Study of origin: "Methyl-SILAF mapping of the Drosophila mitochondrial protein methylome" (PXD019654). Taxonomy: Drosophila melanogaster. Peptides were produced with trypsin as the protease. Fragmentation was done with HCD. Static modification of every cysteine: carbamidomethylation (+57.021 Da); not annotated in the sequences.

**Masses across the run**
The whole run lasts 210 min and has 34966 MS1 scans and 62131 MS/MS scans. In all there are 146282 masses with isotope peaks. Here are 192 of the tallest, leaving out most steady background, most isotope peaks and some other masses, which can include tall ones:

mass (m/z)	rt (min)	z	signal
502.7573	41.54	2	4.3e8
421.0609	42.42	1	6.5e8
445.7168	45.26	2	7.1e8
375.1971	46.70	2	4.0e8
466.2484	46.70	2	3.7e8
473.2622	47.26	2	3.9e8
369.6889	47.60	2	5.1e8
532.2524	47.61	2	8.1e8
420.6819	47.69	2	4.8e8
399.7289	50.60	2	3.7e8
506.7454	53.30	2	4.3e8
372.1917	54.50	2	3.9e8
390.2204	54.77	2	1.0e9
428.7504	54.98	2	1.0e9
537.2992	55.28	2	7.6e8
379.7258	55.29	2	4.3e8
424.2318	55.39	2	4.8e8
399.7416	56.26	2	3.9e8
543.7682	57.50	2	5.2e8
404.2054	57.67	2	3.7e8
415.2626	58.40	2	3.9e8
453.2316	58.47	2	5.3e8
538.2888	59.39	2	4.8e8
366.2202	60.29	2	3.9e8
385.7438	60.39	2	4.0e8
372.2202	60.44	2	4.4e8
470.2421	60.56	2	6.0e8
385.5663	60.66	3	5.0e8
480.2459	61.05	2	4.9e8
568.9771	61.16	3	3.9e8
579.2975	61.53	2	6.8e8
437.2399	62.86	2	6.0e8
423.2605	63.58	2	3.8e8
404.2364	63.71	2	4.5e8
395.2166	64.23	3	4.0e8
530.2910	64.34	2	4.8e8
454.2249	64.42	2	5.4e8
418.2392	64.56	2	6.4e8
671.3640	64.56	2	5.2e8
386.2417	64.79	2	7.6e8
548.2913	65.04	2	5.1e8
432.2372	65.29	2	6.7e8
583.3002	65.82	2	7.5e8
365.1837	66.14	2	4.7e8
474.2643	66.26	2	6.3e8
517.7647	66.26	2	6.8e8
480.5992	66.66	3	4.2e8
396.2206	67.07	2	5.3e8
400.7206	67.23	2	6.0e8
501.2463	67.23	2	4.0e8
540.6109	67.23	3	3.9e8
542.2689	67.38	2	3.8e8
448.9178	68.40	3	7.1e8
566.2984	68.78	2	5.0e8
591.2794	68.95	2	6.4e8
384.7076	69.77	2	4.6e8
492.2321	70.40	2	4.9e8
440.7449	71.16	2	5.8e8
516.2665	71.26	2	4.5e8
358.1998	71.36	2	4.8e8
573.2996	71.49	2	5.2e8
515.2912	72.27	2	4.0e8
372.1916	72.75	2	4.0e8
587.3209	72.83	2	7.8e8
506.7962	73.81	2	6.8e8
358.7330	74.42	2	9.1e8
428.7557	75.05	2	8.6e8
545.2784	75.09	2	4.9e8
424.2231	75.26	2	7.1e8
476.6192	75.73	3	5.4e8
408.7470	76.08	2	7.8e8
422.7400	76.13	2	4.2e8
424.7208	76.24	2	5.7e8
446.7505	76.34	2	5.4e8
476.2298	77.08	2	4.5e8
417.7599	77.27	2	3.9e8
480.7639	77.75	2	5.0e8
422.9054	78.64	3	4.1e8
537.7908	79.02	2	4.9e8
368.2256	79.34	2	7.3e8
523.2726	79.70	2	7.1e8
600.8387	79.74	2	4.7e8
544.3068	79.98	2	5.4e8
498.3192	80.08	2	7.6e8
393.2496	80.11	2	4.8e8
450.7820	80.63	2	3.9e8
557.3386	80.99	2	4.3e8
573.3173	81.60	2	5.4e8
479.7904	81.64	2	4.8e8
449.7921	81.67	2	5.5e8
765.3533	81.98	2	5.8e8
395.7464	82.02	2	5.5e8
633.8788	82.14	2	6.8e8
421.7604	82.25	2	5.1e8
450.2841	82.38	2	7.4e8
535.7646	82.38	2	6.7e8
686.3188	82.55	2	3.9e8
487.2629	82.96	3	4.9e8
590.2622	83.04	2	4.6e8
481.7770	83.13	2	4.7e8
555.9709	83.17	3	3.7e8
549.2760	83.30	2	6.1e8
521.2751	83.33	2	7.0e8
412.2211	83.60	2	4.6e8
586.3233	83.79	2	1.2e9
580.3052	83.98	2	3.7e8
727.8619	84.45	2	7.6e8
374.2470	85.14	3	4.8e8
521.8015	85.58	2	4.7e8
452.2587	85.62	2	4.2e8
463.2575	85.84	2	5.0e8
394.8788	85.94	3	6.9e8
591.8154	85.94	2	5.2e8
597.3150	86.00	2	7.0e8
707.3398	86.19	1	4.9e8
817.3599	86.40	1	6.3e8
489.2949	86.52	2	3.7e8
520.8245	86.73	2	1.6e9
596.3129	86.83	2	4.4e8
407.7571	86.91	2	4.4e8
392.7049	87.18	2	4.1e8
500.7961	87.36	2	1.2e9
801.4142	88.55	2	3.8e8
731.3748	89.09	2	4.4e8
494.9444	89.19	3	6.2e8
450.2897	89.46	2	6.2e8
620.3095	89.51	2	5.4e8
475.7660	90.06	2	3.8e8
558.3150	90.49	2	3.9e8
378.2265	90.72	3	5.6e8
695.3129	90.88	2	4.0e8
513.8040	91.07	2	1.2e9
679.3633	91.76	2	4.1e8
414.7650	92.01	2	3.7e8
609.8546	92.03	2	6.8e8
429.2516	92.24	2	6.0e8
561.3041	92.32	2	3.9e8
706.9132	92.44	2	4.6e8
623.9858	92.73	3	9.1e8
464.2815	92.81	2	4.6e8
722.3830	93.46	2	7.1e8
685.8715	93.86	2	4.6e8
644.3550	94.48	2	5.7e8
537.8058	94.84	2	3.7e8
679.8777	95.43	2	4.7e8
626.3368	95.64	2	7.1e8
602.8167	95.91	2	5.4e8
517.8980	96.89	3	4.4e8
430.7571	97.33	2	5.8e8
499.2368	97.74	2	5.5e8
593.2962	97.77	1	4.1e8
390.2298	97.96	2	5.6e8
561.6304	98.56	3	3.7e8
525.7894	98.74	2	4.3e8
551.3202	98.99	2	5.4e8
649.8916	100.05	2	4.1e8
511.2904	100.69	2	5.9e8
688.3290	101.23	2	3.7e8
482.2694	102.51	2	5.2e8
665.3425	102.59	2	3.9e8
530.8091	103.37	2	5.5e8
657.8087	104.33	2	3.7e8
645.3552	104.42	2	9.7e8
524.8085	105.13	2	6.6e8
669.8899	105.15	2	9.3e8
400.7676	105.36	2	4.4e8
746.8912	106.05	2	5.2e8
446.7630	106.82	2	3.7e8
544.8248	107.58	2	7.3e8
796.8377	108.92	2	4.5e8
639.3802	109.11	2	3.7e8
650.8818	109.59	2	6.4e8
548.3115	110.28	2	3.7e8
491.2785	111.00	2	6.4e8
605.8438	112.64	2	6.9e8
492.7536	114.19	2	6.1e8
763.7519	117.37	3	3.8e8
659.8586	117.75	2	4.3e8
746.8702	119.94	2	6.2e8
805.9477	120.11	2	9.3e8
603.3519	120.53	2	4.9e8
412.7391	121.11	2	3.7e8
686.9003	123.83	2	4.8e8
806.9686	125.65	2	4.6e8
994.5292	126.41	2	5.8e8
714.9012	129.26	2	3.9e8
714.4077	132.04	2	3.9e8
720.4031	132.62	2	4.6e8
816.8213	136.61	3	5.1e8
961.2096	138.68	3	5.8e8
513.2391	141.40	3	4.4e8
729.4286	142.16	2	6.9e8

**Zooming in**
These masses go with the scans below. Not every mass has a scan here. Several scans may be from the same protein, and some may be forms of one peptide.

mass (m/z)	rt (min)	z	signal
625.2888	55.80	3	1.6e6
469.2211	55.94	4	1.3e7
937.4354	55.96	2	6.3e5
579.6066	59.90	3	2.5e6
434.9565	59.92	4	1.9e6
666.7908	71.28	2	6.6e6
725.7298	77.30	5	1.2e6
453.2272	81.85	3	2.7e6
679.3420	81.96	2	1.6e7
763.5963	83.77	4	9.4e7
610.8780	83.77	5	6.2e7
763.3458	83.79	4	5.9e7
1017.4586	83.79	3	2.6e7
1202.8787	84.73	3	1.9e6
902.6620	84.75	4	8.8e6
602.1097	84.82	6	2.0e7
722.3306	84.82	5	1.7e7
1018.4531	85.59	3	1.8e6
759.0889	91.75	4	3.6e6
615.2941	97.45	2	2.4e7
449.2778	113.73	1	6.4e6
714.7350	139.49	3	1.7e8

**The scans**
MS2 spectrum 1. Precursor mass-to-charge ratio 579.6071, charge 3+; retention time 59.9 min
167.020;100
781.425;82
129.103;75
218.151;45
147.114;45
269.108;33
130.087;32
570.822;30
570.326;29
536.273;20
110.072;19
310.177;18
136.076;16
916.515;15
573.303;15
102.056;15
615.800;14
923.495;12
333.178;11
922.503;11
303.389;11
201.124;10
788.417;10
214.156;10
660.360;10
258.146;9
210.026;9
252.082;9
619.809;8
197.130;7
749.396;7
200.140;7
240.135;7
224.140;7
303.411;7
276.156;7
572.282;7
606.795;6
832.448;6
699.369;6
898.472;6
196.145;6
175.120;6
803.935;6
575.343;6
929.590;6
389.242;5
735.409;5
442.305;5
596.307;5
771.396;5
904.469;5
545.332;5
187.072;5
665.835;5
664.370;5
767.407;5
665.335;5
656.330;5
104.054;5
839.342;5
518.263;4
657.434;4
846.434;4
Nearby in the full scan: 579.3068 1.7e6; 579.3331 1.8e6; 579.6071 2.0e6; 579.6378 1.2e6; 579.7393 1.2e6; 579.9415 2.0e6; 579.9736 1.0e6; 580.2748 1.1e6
Call: MHTEGPGEYAKPEYK, 99%
From: GM14349p (anon-WO0153538.36, Q9VAC1)
Fragment assignments:
129.10 → y1-H2O
147.11 → y1
269.11 → b2
130.09 → y1-NH3
536.27 → y4
110.07 → immonium H
310.18 → y2
136.08 → immonium Y
102.06 → immonium E
619.81 → y11(2+)
898.47 → y7
735.41 → y6
664.37 → y5
104.05 → immonium M
839.34 → b8
518.26 → y4-H2O

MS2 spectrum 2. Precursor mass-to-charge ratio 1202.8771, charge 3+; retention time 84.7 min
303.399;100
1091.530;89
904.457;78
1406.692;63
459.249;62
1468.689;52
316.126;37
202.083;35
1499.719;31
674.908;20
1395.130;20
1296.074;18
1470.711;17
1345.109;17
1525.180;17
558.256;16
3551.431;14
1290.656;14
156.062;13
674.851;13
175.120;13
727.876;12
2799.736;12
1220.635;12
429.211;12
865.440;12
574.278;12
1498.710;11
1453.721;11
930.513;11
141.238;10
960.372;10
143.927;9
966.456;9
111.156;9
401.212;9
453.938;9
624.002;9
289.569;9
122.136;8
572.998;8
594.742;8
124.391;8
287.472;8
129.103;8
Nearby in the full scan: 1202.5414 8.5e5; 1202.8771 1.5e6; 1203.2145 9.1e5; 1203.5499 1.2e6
Call: SNNLECVTVCHMHTEGPGEYAKPEYKDHFR selected as M+1, 90%
From: GM14349p (anon-WO0153538.36, Q9VAC1)
Fragment assignments:
1091.53 → y8
459.25 → y3
316.13 → b3
202.08 → b2
1395.13 → y23(2+)
558.26 → b5
1290.66 → y10
175.12 → y1
429.21 → b4
865.44 → y6
574.28 → y4
1453.72 → y11

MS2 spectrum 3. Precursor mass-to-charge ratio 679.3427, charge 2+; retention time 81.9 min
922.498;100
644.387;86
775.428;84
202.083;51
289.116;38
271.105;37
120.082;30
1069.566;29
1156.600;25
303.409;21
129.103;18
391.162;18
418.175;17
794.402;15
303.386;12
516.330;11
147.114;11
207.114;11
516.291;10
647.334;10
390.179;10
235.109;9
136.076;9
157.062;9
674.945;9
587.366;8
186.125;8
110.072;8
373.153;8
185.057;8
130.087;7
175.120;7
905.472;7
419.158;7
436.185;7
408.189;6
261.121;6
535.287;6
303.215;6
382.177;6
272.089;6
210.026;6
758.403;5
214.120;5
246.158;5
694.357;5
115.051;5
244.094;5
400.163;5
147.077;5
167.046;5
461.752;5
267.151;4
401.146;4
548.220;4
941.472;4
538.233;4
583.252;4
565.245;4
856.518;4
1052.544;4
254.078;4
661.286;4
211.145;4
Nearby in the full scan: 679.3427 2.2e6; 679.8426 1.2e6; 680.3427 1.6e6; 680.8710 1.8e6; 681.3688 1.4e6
Call: SNSFFMGANVRK, 99%
From: GM14349p (anon-WO0153538.36, Q9VAC1)
Fragment assignments:
922.50 → y8
644.39 → y6
775.43 → y7
202.08 → b2
289.12 → b3
271.11 → b3-H2O
120.08 → immonium F
1069.57 → y9
1156.60 → y10
129.10 → y1-H2O
418.18 → b4-H2O
516.33 → y4
147.11 → y1
207.11 → SF-CO internal
235.11 → SF internal
587.37 → y5
186.13 → NV-CO internal
185.06 → b2-NH3
130.09 → y1-NH3
905.47 → y8-NH3
419.16 → b4-NH3
436.19 → b4
408.19 → a4
261.12 → a3
535.29 → y9(2+)
303.22 → y2
382.18 → SFF internal
272.09 → b3-NH3
758.40 → y7-NH3
214.12 → NV internal
461.75 → y8(2+)
583.25 → b5
565.25 → b5-H2O
1052.54 → y9-NH3

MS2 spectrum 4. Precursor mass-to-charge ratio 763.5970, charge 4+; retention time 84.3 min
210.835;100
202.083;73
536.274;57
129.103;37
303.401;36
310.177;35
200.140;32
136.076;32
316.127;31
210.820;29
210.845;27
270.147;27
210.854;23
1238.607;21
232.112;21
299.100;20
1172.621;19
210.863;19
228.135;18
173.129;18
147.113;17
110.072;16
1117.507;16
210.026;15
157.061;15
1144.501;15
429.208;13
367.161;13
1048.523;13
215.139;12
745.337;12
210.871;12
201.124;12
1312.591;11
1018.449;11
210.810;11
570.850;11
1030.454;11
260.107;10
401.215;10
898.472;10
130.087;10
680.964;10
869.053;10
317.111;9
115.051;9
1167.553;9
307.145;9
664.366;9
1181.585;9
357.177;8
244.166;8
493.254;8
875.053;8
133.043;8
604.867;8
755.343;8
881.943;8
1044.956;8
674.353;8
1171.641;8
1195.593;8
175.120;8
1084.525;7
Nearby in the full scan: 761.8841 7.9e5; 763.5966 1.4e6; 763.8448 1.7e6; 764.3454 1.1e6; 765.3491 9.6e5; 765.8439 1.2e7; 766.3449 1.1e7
Call: SNNLECVTVCHMHTEGPGEYAKPEYK selected as M+1, 90%
From: GM14349p (anon-WO0153538.36, Q9VAC1)
Fragment assignments:
202.08 → b2
536.27 → y4
129.10 → y1-H2O
310.18 → y2
136.08 → immonium Y
316.13 → b3
1238.61 → y11
299.10 → b3-NH3
147.11 → y1
110.07 → immonium H
1117.51 → y19(2+)
429.21 → b4
745.34 → y19(3+)
401.22 → a4
898.47 → y7
130.09 → y1-NH3
664.37 → y5
1181.59 → y10
357.18 → NLE internal
133.04 → immonium C(cam)
1084.53 → y9

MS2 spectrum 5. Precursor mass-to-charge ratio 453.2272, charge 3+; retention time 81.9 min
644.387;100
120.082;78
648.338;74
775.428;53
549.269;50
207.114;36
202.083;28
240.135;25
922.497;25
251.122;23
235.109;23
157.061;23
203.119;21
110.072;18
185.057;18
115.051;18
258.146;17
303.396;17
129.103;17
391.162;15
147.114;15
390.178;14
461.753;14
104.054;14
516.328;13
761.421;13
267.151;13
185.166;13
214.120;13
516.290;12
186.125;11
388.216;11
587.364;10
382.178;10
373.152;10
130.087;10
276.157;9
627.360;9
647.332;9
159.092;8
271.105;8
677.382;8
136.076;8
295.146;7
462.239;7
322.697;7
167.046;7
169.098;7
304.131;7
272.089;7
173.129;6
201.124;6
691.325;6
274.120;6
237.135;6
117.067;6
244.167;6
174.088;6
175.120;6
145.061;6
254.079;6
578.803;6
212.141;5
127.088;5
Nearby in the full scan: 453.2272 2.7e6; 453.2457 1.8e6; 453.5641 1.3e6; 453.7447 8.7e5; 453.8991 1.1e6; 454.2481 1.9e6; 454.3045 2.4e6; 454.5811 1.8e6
The same neutral mass as scan 3, in a different charge state and at about the same time. The peaks in common include scan 3's b2, y1, y4, y5, y6, y7, y8 and y8(2+).
Call: SNSFFMGANVRK, 90%
From: GM14349p (anon-WO0153538.36, Q9VAC1)
Fragment assignments:
644.39 → y6
120.08 → immonium F
775.43 → y7
207.11 → SF-CO internal
202.08 → b2
922.50 → y8
235.11 → SF internal
185.06 → b2-NH3
129.10 → y1-H2O
147.11 → y1
461.75 → y8(2+)
104.05 → immonium M
516.33 → y4
267.15 → FF-CO internal
214.12 → NV internal
186.13 → NV-CO internal
388.22 → y7(2+)
587.36 → y5
382.18 → SFF internal
130.09 → y1-NH3
627.36 → y6-NH3
271.11 → b3-H2O
295.15 → FF internal
322.70 → y6(2+)
272.09 → b3-NH3
174.09 → a2
578.80 → y10(2+)

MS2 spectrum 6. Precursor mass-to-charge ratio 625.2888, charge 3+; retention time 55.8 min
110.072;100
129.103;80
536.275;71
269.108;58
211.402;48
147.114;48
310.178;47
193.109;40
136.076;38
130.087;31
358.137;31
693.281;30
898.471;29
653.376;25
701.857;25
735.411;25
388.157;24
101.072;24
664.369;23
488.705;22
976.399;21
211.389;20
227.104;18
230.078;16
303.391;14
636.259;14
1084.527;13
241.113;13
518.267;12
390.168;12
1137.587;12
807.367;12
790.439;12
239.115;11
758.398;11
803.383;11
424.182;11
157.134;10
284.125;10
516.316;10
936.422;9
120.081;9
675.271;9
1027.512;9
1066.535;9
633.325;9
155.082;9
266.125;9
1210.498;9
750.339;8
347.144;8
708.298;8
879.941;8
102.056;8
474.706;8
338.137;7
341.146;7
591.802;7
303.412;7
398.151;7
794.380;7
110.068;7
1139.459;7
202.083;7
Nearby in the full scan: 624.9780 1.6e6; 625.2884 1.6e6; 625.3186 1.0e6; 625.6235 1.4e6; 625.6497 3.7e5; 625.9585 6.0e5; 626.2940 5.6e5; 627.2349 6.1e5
Compared with scan 1, this peptide measures about 137.05 Da heavier. The peaks in common include scan 1's y1, y2, y4, y5, y6 and y7. Moved by the same mass: scan 1's b8 to 976.40 (b9 here).
Call: HMHTEGPGEYAKPEYK, 90%
From: GM14349p (anon-WO0153538.36, Q9VAC1)
Fragment assignments:
110.07 → immonium H
129.10 → y1-H2O
536.28 → y4
269.11 → b2
147.11 → y1
310.18 → y2
136.08 → immonium Y
130.09 → y1-NH3
693.28 → b6
898.47 → y7
735.41 → y6
388.16 → b3-H2O
664.37 → y5
488.71 → b9(2+)
976.40 → b9
227.10 → PE internal
636.26 → b5
1084.53 → y9
241.11 → a2
518.27 → y4-H2O
390.17 → PEY internal
239.12 → HT internal
803.38 → y14(2+)
424.18 → b8(2+)
284.13 → EGP internal
675.27 → b6-H2O
1027.51 → y8
1066.54 → y9-H2O
155.08 → GP internal
1210.50 → b11
347.14 → b6(2+)
102.06 → immonium E
338.14 → b6-H2O(2+)
341.15 → EGPG internal
794.38 → y14-H2O(2+)
1139.46 → b10

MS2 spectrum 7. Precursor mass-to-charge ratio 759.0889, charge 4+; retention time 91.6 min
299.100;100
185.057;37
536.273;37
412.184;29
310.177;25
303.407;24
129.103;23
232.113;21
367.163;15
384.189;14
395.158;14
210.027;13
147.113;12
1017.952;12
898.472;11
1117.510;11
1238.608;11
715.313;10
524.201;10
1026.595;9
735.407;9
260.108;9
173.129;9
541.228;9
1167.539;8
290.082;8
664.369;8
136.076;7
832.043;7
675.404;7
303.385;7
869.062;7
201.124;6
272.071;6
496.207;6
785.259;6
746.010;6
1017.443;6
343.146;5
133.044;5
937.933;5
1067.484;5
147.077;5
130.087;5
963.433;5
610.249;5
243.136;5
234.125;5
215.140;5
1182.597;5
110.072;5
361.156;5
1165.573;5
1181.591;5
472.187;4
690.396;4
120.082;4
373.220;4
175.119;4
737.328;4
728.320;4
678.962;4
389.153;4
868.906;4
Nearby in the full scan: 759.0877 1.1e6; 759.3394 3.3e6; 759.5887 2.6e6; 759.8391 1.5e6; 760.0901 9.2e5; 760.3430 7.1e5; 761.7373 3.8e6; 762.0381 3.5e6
Relative to scan 6, this peptide measures about 1159.48 Da heavier. Shared peaks include scan 6's y1, y2, y4, y5, y6 and y7.
Call: SN(-nh3)NLECVTVCHMHTEGPGEYAKPEYK, 65%; or SNN(-nh3)LECVTVCHMHTEGPGEYAKPEYK, 5%; or another sequence or form, 30%
From: GM14349p (anon-WO0153538.36, Q9VAC1), if the peptide is right
Fragment assignments, taking the likeliest candidate:
299.10 → b3
185.06 → b2
536.27 → y4
412.18 → b4
310.18 → y2
129.10 → y1-H2O
232.11 → CV-CO internal
384.19 → a4
395.16 → b4-NH3
147.11 → y1
1017.95 → y17(2+) M+1
898.47 → y7
1117.51 → y19(2+)
1238.61 → y11
524.20 → b5-NH3
735.41 → y6
260.11 → CV internal
173.13 → VT-CO internal
541.23 → b5
290.08 → EC internal
664.37 → y5
136.08 → immonium Y
201.12 → VT internal
272.07 → EC-H2O internal
1017.44 → y17(2+)
343.15 → CVT-H2O internal
133.04 → immonium C(cam)
147.08 → y2-NH3(2+)
130.09 → y1-NH3
243.14 → LE internal
215.14 → LE-CO internal
1182.60 → y10 M+1
110.07 → immonium H
361.16 → CVT internal
1181.59 → y10
737.33 → y25(4+)
389.15 → ECV internal
868.91 → y15(2+)

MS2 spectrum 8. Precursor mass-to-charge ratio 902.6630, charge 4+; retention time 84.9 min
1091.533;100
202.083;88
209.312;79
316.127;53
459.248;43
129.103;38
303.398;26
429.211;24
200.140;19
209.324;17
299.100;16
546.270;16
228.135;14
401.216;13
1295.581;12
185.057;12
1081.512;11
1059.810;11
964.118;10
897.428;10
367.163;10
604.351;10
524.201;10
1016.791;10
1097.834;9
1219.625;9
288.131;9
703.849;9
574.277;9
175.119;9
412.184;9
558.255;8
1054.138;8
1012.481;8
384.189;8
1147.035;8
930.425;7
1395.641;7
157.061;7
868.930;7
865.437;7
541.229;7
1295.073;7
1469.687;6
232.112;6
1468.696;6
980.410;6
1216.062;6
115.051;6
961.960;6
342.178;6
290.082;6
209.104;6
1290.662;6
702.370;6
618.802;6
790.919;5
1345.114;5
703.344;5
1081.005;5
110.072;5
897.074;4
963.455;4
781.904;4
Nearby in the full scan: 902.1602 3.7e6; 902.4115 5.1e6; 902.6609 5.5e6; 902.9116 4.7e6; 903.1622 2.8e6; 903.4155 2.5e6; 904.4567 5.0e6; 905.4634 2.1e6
Call: SNNLECVTVCHMHTEGPGEYAKPEYKDHFR selected as M+2, 99%
From: GM14349p (anon-WO0153538.36, Q9VAC1)
Fragment assignments:
1091.53 → y8
202.08 → b2
316.13 → b3
459.25 → y3
429.21 → b4
200.14 → AK internal
299.10 → b3-NH3
546.27 → y8(2+)
228.14 → NL internal
401.22 → a4
1295.58 → y21(2+) M+1
185.06 → b2-NH3
1081.51 → y18(2+) M+1
1059.81 → y26(3+)
897.43 → y15(2+)
1016.79 → y25(3+)
1219.63 → y9
288.13 → a3
574.28 → y4
175.12 → y1
412.18 → b4-NH3
558.26 → b5
1012.48 → y17(2+)
930.43 → y23(3+)
868.93 → y14(2+)
865.44 → y6
541.23 → b5-NH3
1295.07 → y21(2+)
961.96 → y16(2+)
342.18 → NNL internal
290.08 → EC internal
1290.66 → y10
702.37 → y5
1081.01 → y18(2+)
110.07 → immonium H
963.46 → y24(3+)

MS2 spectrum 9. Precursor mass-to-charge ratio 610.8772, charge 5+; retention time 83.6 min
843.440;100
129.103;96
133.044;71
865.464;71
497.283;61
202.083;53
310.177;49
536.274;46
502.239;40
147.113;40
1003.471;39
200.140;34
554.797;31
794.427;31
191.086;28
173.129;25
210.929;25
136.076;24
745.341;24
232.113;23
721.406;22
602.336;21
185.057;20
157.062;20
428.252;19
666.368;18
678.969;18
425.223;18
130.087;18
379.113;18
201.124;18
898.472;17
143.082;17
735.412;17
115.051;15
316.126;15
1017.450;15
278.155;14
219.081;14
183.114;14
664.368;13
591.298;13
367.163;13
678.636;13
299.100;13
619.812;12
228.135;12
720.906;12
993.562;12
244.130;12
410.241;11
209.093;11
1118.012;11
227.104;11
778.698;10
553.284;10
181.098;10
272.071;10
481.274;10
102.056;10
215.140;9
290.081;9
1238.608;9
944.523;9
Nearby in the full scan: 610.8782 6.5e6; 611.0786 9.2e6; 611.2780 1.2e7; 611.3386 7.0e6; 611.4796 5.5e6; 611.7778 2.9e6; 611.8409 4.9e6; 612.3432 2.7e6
Against scan 6, this peptide measures about 1176.51 Da heavier. The peaks in common include scan 6's y1, y2, y4, y5, y6 and y7.
Call: SNNLECVTVCHMHTEGPGEYAKPEYK, 90%
From: GM14349p (anon-WO0153538.36, Q9VAC1)
Fragment assignments:
129.10 → y1-H2O
133.04 → immonium C(cam)
202.08 → b2
310.18 → y2
536.27 → y4
502.24 → LECV internal
147.11 → y1
136.08 → immonium Y
745.34 → y19(3+)
185.06 → b2-NH3
678.97 → y17(3+) M+1
130.09 → y1-NH3
898.47 → y7
735.41 → y6
316.13 → b3
1017.45 → prec(3+)
664.37 → y5
591.30 → y10(2+)
678.64 → y17(3+)
299.10 → b3-NH3
619.81 → y11(2+)
102.06 → immonium E
1238.61 → y11
Looks chimeric with: LDKAQLQFMK/2 at m/z 611.34, with y2 278.16, y3 425.22, b4 428.25, y4 553.28, y5 666.37, y6 794.43, y7 865.46, b8 944.52, y8 993.56

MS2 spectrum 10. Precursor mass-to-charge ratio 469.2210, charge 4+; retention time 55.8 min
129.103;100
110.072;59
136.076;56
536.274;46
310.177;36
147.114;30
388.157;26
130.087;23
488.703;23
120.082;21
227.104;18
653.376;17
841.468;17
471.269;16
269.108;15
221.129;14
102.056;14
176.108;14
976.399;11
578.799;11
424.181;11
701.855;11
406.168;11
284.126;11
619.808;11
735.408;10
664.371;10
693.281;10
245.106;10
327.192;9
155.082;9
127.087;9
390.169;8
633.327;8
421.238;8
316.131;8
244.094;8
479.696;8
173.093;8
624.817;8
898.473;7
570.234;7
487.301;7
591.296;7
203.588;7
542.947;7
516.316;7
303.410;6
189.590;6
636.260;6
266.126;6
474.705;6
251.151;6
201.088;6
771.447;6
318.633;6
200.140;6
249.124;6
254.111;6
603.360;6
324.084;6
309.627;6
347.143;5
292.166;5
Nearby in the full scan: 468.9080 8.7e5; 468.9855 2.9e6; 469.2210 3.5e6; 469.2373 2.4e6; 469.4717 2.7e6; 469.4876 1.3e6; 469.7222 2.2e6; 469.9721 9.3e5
Same neutral mass as scan 6, at another charge and at about the same time. The peaks in common include scan 6's b9, b9(2+), y1, y2, y4, y5, y6 and y7.
Call: HMHTEGPGEYAKPEYK, 99%
From: GM14349p (anon-WO0153538.36, Q9VAC1)
Fragment assignments:
129.10 → y1-H2O
110.07 → immonium H
136.08 → immonium Y
536.27 → y4
310.18 → y2
147.11 → y1
388.16 → b3-H2O
130.09 → y1-NH3
488.70 → b9(2+)
227.10 → PE internal
269.11 → b2
102.06 → immonium E
976.40 → b9
424.18 → b8(2+)
406.17 → b3
284.13 → EGP internal
619.81 → y11(2+)
735.41 → y6
664.37 → y5
693.28 → b6
245.11 → b4-H2O(2+)
155.08 → GP internal
127.09 → GP-CO internal
390.17 → PEY internal
479.70 → b9-H2O(2+)
898.47 → y7
570.23 → b10(2+)
591.30 → y10(2+)
203.59 → b3(2+)
636.26 → b5
318.63 → b5(2+)
200.14 → AK internal
254.11 → b4(2+)
309.63 → b5-H2O(2+)
347.14 → b6(2+)
292.17 → y2-H2O

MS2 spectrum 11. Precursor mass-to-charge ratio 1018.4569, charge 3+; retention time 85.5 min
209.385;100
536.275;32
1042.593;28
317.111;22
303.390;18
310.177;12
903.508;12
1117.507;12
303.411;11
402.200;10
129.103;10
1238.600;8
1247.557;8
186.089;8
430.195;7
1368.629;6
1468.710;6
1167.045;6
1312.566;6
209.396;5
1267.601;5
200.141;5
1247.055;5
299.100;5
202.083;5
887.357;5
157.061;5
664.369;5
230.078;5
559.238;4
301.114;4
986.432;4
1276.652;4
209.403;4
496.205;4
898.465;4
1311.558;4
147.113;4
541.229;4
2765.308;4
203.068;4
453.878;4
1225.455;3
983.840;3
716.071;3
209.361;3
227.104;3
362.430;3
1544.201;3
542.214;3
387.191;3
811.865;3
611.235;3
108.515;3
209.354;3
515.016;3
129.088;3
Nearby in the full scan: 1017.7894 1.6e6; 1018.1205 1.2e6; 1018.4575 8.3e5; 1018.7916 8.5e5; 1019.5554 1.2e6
Call: SNN(deam)LECVTVCHMHTEGPGEYAKPEYK selected as M+2, 70%; or SN(deam)NLECVTVCHMHTEGPGEYAKPEYK selected as M+2, 20%
From: GM14349p (anon-WO0153538.36, Q9VAC1)
Fragment assignments, taking the likeliest candidate:
536.28 → y4
317.11 → b3
310.18 → y2
1117.51 → y19(2+)
402.20 → a4
129.10 → y1-H2O
1238.60 → y11
1247.56 → y21(2+) M+1
430.20 → b4
1468.71 → y13
1167.05 → y20(2+)
1247.06 → y21(2+)
299.10 → b3-H2O
202.08 → b2
664.37 → y5
559.24 → b5
898.47 → y7
147.11 → y1
541.23 → b5-H2O
542.21 → b5-NH3

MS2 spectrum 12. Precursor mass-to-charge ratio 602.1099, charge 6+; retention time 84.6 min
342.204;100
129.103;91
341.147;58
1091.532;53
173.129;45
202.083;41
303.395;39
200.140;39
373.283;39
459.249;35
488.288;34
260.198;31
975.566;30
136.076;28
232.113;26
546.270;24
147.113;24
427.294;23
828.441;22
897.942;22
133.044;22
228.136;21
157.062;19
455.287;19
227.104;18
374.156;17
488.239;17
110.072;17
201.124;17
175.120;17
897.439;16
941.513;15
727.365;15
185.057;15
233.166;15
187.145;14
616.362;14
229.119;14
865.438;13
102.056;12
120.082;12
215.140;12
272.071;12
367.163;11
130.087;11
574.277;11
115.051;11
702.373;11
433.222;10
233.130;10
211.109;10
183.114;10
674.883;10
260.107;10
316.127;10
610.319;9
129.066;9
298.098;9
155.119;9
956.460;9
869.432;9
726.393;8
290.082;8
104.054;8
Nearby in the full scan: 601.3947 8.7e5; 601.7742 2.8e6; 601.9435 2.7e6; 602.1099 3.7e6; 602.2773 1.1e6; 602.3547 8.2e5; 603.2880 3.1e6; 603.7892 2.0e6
Call: SNNLECVTVCHMHTEGPGEYAKPEYKDHFR selected as M+2, 90%
From: GM14349p (anon-WO0153538.36, Q9VAC1)
Fragment assignments:
341.15 → EGPG internal
1091.53 → y8
202.08 → b2
459.25 → y3
136.08 → immonium Y
546.27 → y8(2+)
897.94 → y15(2+) M+1
133.04 → immonium C(cam)
110.07 → immonium H
175.12 → y1
897.44 → y15(2+)
727.37 → y11(2+)
185.06 → b2-NH3
865.44 → y6
102.06 → immonium E
120.08 → immonium F
574.28 → y4
702.37 → y5
433.22 → y6(2+)
316.13 → b3
610.32 → y9(2+)
104.05 → immonium M

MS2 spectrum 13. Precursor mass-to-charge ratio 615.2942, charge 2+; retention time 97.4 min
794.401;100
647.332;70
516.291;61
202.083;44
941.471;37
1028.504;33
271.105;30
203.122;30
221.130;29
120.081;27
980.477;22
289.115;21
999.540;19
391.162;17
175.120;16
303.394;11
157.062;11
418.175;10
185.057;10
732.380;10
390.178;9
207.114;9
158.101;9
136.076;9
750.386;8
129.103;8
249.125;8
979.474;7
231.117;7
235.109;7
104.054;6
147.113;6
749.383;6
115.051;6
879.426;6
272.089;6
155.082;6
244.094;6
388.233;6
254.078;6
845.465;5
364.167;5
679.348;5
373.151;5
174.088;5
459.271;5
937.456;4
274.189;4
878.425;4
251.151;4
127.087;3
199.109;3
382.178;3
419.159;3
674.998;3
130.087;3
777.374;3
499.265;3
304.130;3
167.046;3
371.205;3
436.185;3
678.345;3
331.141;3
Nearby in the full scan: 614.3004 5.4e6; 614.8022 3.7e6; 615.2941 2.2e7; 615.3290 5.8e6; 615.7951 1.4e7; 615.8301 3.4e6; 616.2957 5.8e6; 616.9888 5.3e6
Compared with scan 5, this peptide measures about 128.09 Da lighter. Recurring here: scan 5's b2. Shifted by that mass: scan 5's y4 to 388.23 (y3 here), y5 to 459.27 (y4 here), y6 to 516.29 (y5 here), y7 to 647.33 (y6 here), y8 to 794.40 (y7 here).
Call: SNSFFMGANVR, 99%
From: GM14349p (anon-WO0153538.36, Q9VAC1)
Fragment assignments:
794.40 → y7
647.33 → y6
516.29 → y5
202.08 → b2
941.47 → y8
1028.50 → y9
271.11 → b3-H2O
120.08 → immonium F
289.12 → b3
175.12 → y1
418.18 → b4-H2O
185.06 → b2-NH3
207.11 → SF-CO internal
235.11 → SF internal
104.05 → immonium M
272.09 → b3-NH3
388.23 → y3
364.17 → SFF-H2O internal
174.09 → a2
459.27 → y4
274.19 → y2
382.18 → SFF internal
419.16 → b4-NH3
777.37 → y7-NH3
499.27 → y5-NH3
371.21 → y3-NH3
436.19 → b4

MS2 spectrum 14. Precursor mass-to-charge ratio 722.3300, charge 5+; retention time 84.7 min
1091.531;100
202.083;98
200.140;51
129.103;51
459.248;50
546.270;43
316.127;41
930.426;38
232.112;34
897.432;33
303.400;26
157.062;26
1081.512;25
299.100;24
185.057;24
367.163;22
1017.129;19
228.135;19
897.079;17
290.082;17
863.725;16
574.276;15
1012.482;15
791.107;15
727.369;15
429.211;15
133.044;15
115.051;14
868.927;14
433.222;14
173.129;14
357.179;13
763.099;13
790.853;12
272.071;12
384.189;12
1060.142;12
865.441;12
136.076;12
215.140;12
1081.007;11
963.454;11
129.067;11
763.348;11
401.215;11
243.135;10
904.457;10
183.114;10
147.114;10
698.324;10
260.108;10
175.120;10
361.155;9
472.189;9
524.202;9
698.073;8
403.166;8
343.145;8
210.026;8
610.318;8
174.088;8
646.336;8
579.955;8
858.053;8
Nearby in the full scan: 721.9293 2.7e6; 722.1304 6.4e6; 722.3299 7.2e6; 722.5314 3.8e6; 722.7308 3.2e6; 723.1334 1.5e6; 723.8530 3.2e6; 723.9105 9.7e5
Call: SNNLECVTVCHMHTEGPGEYAKPEYKDHFR selected as M+2, 99%
From: GM14349p (anon-WO0153538.36, Q9VAC1)
Fragment assignments:
1091.53 → y8
202.08 → b2
200.14 → AK internal
459.25 → y3
546.27 → y8(2+)
316.13 → b3
930.43 → y23(3+)
232.11 → CV-CO internal
897.43 → y15(2+)
1081.51 → y18(2+) M+1
299.10 → b3-NH3
185.06 → b2-NH3
228.14 → NL internal
290.08 → EC internal
863.73 → y21(3+)
574.28 → y4
1012.48 → y17(2+)
727.37 → y11(2+)
429.21 → b4
133.04 → immonium C(cam)
868.93 → y14(2+)
433.22 → y6(2+)
357.18 → NLE internal
272.07 → EC-H2O internal
865.44 → y6
136.08 → immonium Y
215.14 → LE-CO internal
1081.01 → y18(2+)
963.45 → y24(3+)
401.22 → a4
243.14 → LE internal
260.11 → CV internal
175.12 → y1
361.16 → CVT internal
403.17 → LEC internal
343.15 → CVT-H2O internal
610.32 → y9(2+)
174.09 → a2

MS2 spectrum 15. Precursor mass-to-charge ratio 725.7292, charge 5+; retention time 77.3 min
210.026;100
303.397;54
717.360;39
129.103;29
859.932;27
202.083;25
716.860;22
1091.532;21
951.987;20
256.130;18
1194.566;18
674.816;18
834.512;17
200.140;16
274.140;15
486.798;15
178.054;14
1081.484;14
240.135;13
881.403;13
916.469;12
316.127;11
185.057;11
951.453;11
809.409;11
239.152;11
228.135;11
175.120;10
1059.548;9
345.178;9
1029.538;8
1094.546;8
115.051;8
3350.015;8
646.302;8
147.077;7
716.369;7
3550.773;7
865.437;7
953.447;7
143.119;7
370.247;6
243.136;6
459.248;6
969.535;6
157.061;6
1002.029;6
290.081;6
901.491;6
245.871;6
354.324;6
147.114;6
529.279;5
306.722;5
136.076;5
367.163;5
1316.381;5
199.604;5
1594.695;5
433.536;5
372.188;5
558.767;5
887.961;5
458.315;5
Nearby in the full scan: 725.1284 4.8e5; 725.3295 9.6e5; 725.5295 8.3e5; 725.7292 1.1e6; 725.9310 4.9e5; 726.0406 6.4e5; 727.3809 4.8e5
Call: SNNLECVTVCHM(ox)HTEGPGEYAKPEYKDHFR selected as M+3, 50%; or SNNLECVTVCHMHTEGP(ox)GEYAKPEYKDHFR selected as M+3, 5%; or another sequence or form, 45%
From: GM14349p (anon-WO0153538.36, Q9VAC1), if the peptide is right
Fragment assignments, taking the likeliest candidate:
202.08 → b2
1091.53 → y8
316.13 → b3
185.06 → b2-NH3
175.12 → y1
865.44 → y6
953.45 → y16-NH3(2+)
459.25 → y3
136.08 → immonium Y

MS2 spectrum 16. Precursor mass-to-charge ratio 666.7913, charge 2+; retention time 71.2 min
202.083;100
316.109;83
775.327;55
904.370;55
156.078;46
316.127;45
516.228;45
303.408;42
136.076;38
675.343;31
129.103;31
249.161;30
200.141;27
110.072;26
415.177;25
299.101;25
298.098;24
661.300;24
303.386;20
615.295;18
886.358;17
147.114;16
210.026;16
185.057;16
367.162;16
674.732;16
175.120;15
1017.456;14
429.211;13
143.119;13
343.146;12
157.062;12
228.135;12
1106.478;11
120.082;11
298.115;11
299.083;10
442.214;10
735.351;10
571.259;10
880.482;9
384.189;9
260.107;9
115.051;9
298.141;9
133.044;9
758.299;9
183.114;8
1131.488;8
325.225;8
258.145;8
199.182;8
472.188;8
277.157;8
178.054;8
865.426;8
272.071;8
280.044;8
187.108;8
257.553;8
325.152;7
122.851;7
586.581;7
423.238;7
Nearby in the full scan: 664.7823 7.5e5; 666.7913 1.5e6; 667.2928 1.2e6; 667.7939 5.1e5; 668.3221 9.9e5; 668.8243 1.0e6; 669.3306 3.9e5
Call: SNNLECVTVCH, 99%
From: GM14349p (anon-WO0153538.36, Q9VAC1)
Fragment assignments:
202.08 → b2
316.11 → y2
775.33 → y6
904.37 → y7
156.08 → y1
316.13 → b3
516.23 → y4
200.14 → NL-CO internal
110.07 → immonium H
415.18 → y3
299.10 → b3-NH3
298.10 → y2-H2O
615.30 → y5
886.36 → y7-H2O
185.06 → b2-NH3
429.21 → b4
228.14 → NL internal
298.12 → b3-H2O
260.11 → CV internal
133.04 → immonium C(cam)
1131.49 → y9

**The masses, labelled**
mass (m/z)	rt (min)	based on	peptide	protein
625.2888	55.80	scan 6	HMHTEGPGEYAKPEYK	GM14349p (Q9VAC1)
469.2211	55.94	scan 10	HMHTEGPGEYAKPEYK	GM14349p (Q9VAC1)
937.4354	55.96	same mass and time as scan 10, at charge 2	HMHTEGPGEYAKPEYK	GM14349p (Q9VAC1)
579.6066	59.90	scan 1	MHTEGPGEYAKPEYK	GM14349p (Q9VAC1)
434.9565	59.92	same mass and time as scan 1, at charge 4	MHTEGPGEYAKPEYK	GM14349p (Q9VAC1)
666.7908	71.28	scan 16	SNNLECVTVCH	GM14349p (Q9VAC1)
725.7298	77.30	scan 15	SNNLECVTVCHM(ox)HTEGPGEYAKPEYKDHFR selected as M+3 (uncertain)	GM14349p (Q9VAC1), if the peptide is right
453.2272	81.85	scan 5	SNSFFMGANVRK	GM14349p (Q9VAC1)
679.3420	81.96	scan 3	SNSFFMGANVRK	GM14349p (Q9VAC1)
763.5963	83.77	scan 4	SNNLECVTVCHMHTEGPGEYAKPEYK selected as M+1	GM14349p (Q9VAC1)
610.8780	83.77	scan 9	SNNLECVTVCHMHTEGPGEYAKPEYK	GM14349p (Q9VAC1)
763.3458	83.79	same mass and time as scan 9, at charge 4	SNNLECVTVCHMHTEGPGEYAKPEYK	GM14349p (Q9VAC1)
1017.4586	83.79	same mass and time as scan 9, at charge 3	SNNLECVTVCHMHTEGPGEYAKPEYK	GM14349p (Q9VAC1)
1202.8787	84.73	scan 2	SNNLECVTVCHMHTEGPGEYAKPEYKDHFR selected as M+1	GM14349p (Q9VAC1)
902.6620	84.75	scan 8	SNNLECVTVCHMHTEGPGEYAKPEYKDHFR selected as M+2	GM14349p (Q9VAC1)
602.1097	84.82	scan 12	SNNLECVTVCHMHTEGPGEYAKPEYKDHFR selected as M+2	GM14349p (Q9VAC1)
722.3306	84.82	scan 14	SNNLECVTVCHMHTEGPGEYAKPEYKDHFR selected as M+2	GM14349p (Q9VAC1)
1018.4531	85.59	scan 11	SNN(deam)LECVTVCHMHTEGPGEYAKPEYK selected as M+2 (uncertain)	GM14349p (Q9VAC1)
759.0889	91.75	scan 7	SN(-nh3)NLECVTVCHMHTEGPGEYAKPEYK (uncertain)	GM14349p (Q9VAC1), if the peptide is right
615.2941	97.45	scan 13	SNSFFMGANVR	GM14349p (Q9VAC1)
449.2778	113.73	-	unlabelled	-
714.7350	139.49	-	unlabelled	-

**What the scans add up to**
- Scans 1, 2, 3, 4, 5, 6, 8, 9, 10, 11, 12, 13, 14 and 16: 7 peptides of GM14349p (anon-WO0153538.36, Q9VAC1). These scans cover residues 86-127 of its 477 residues. Scans 7 and 15 may belong here too.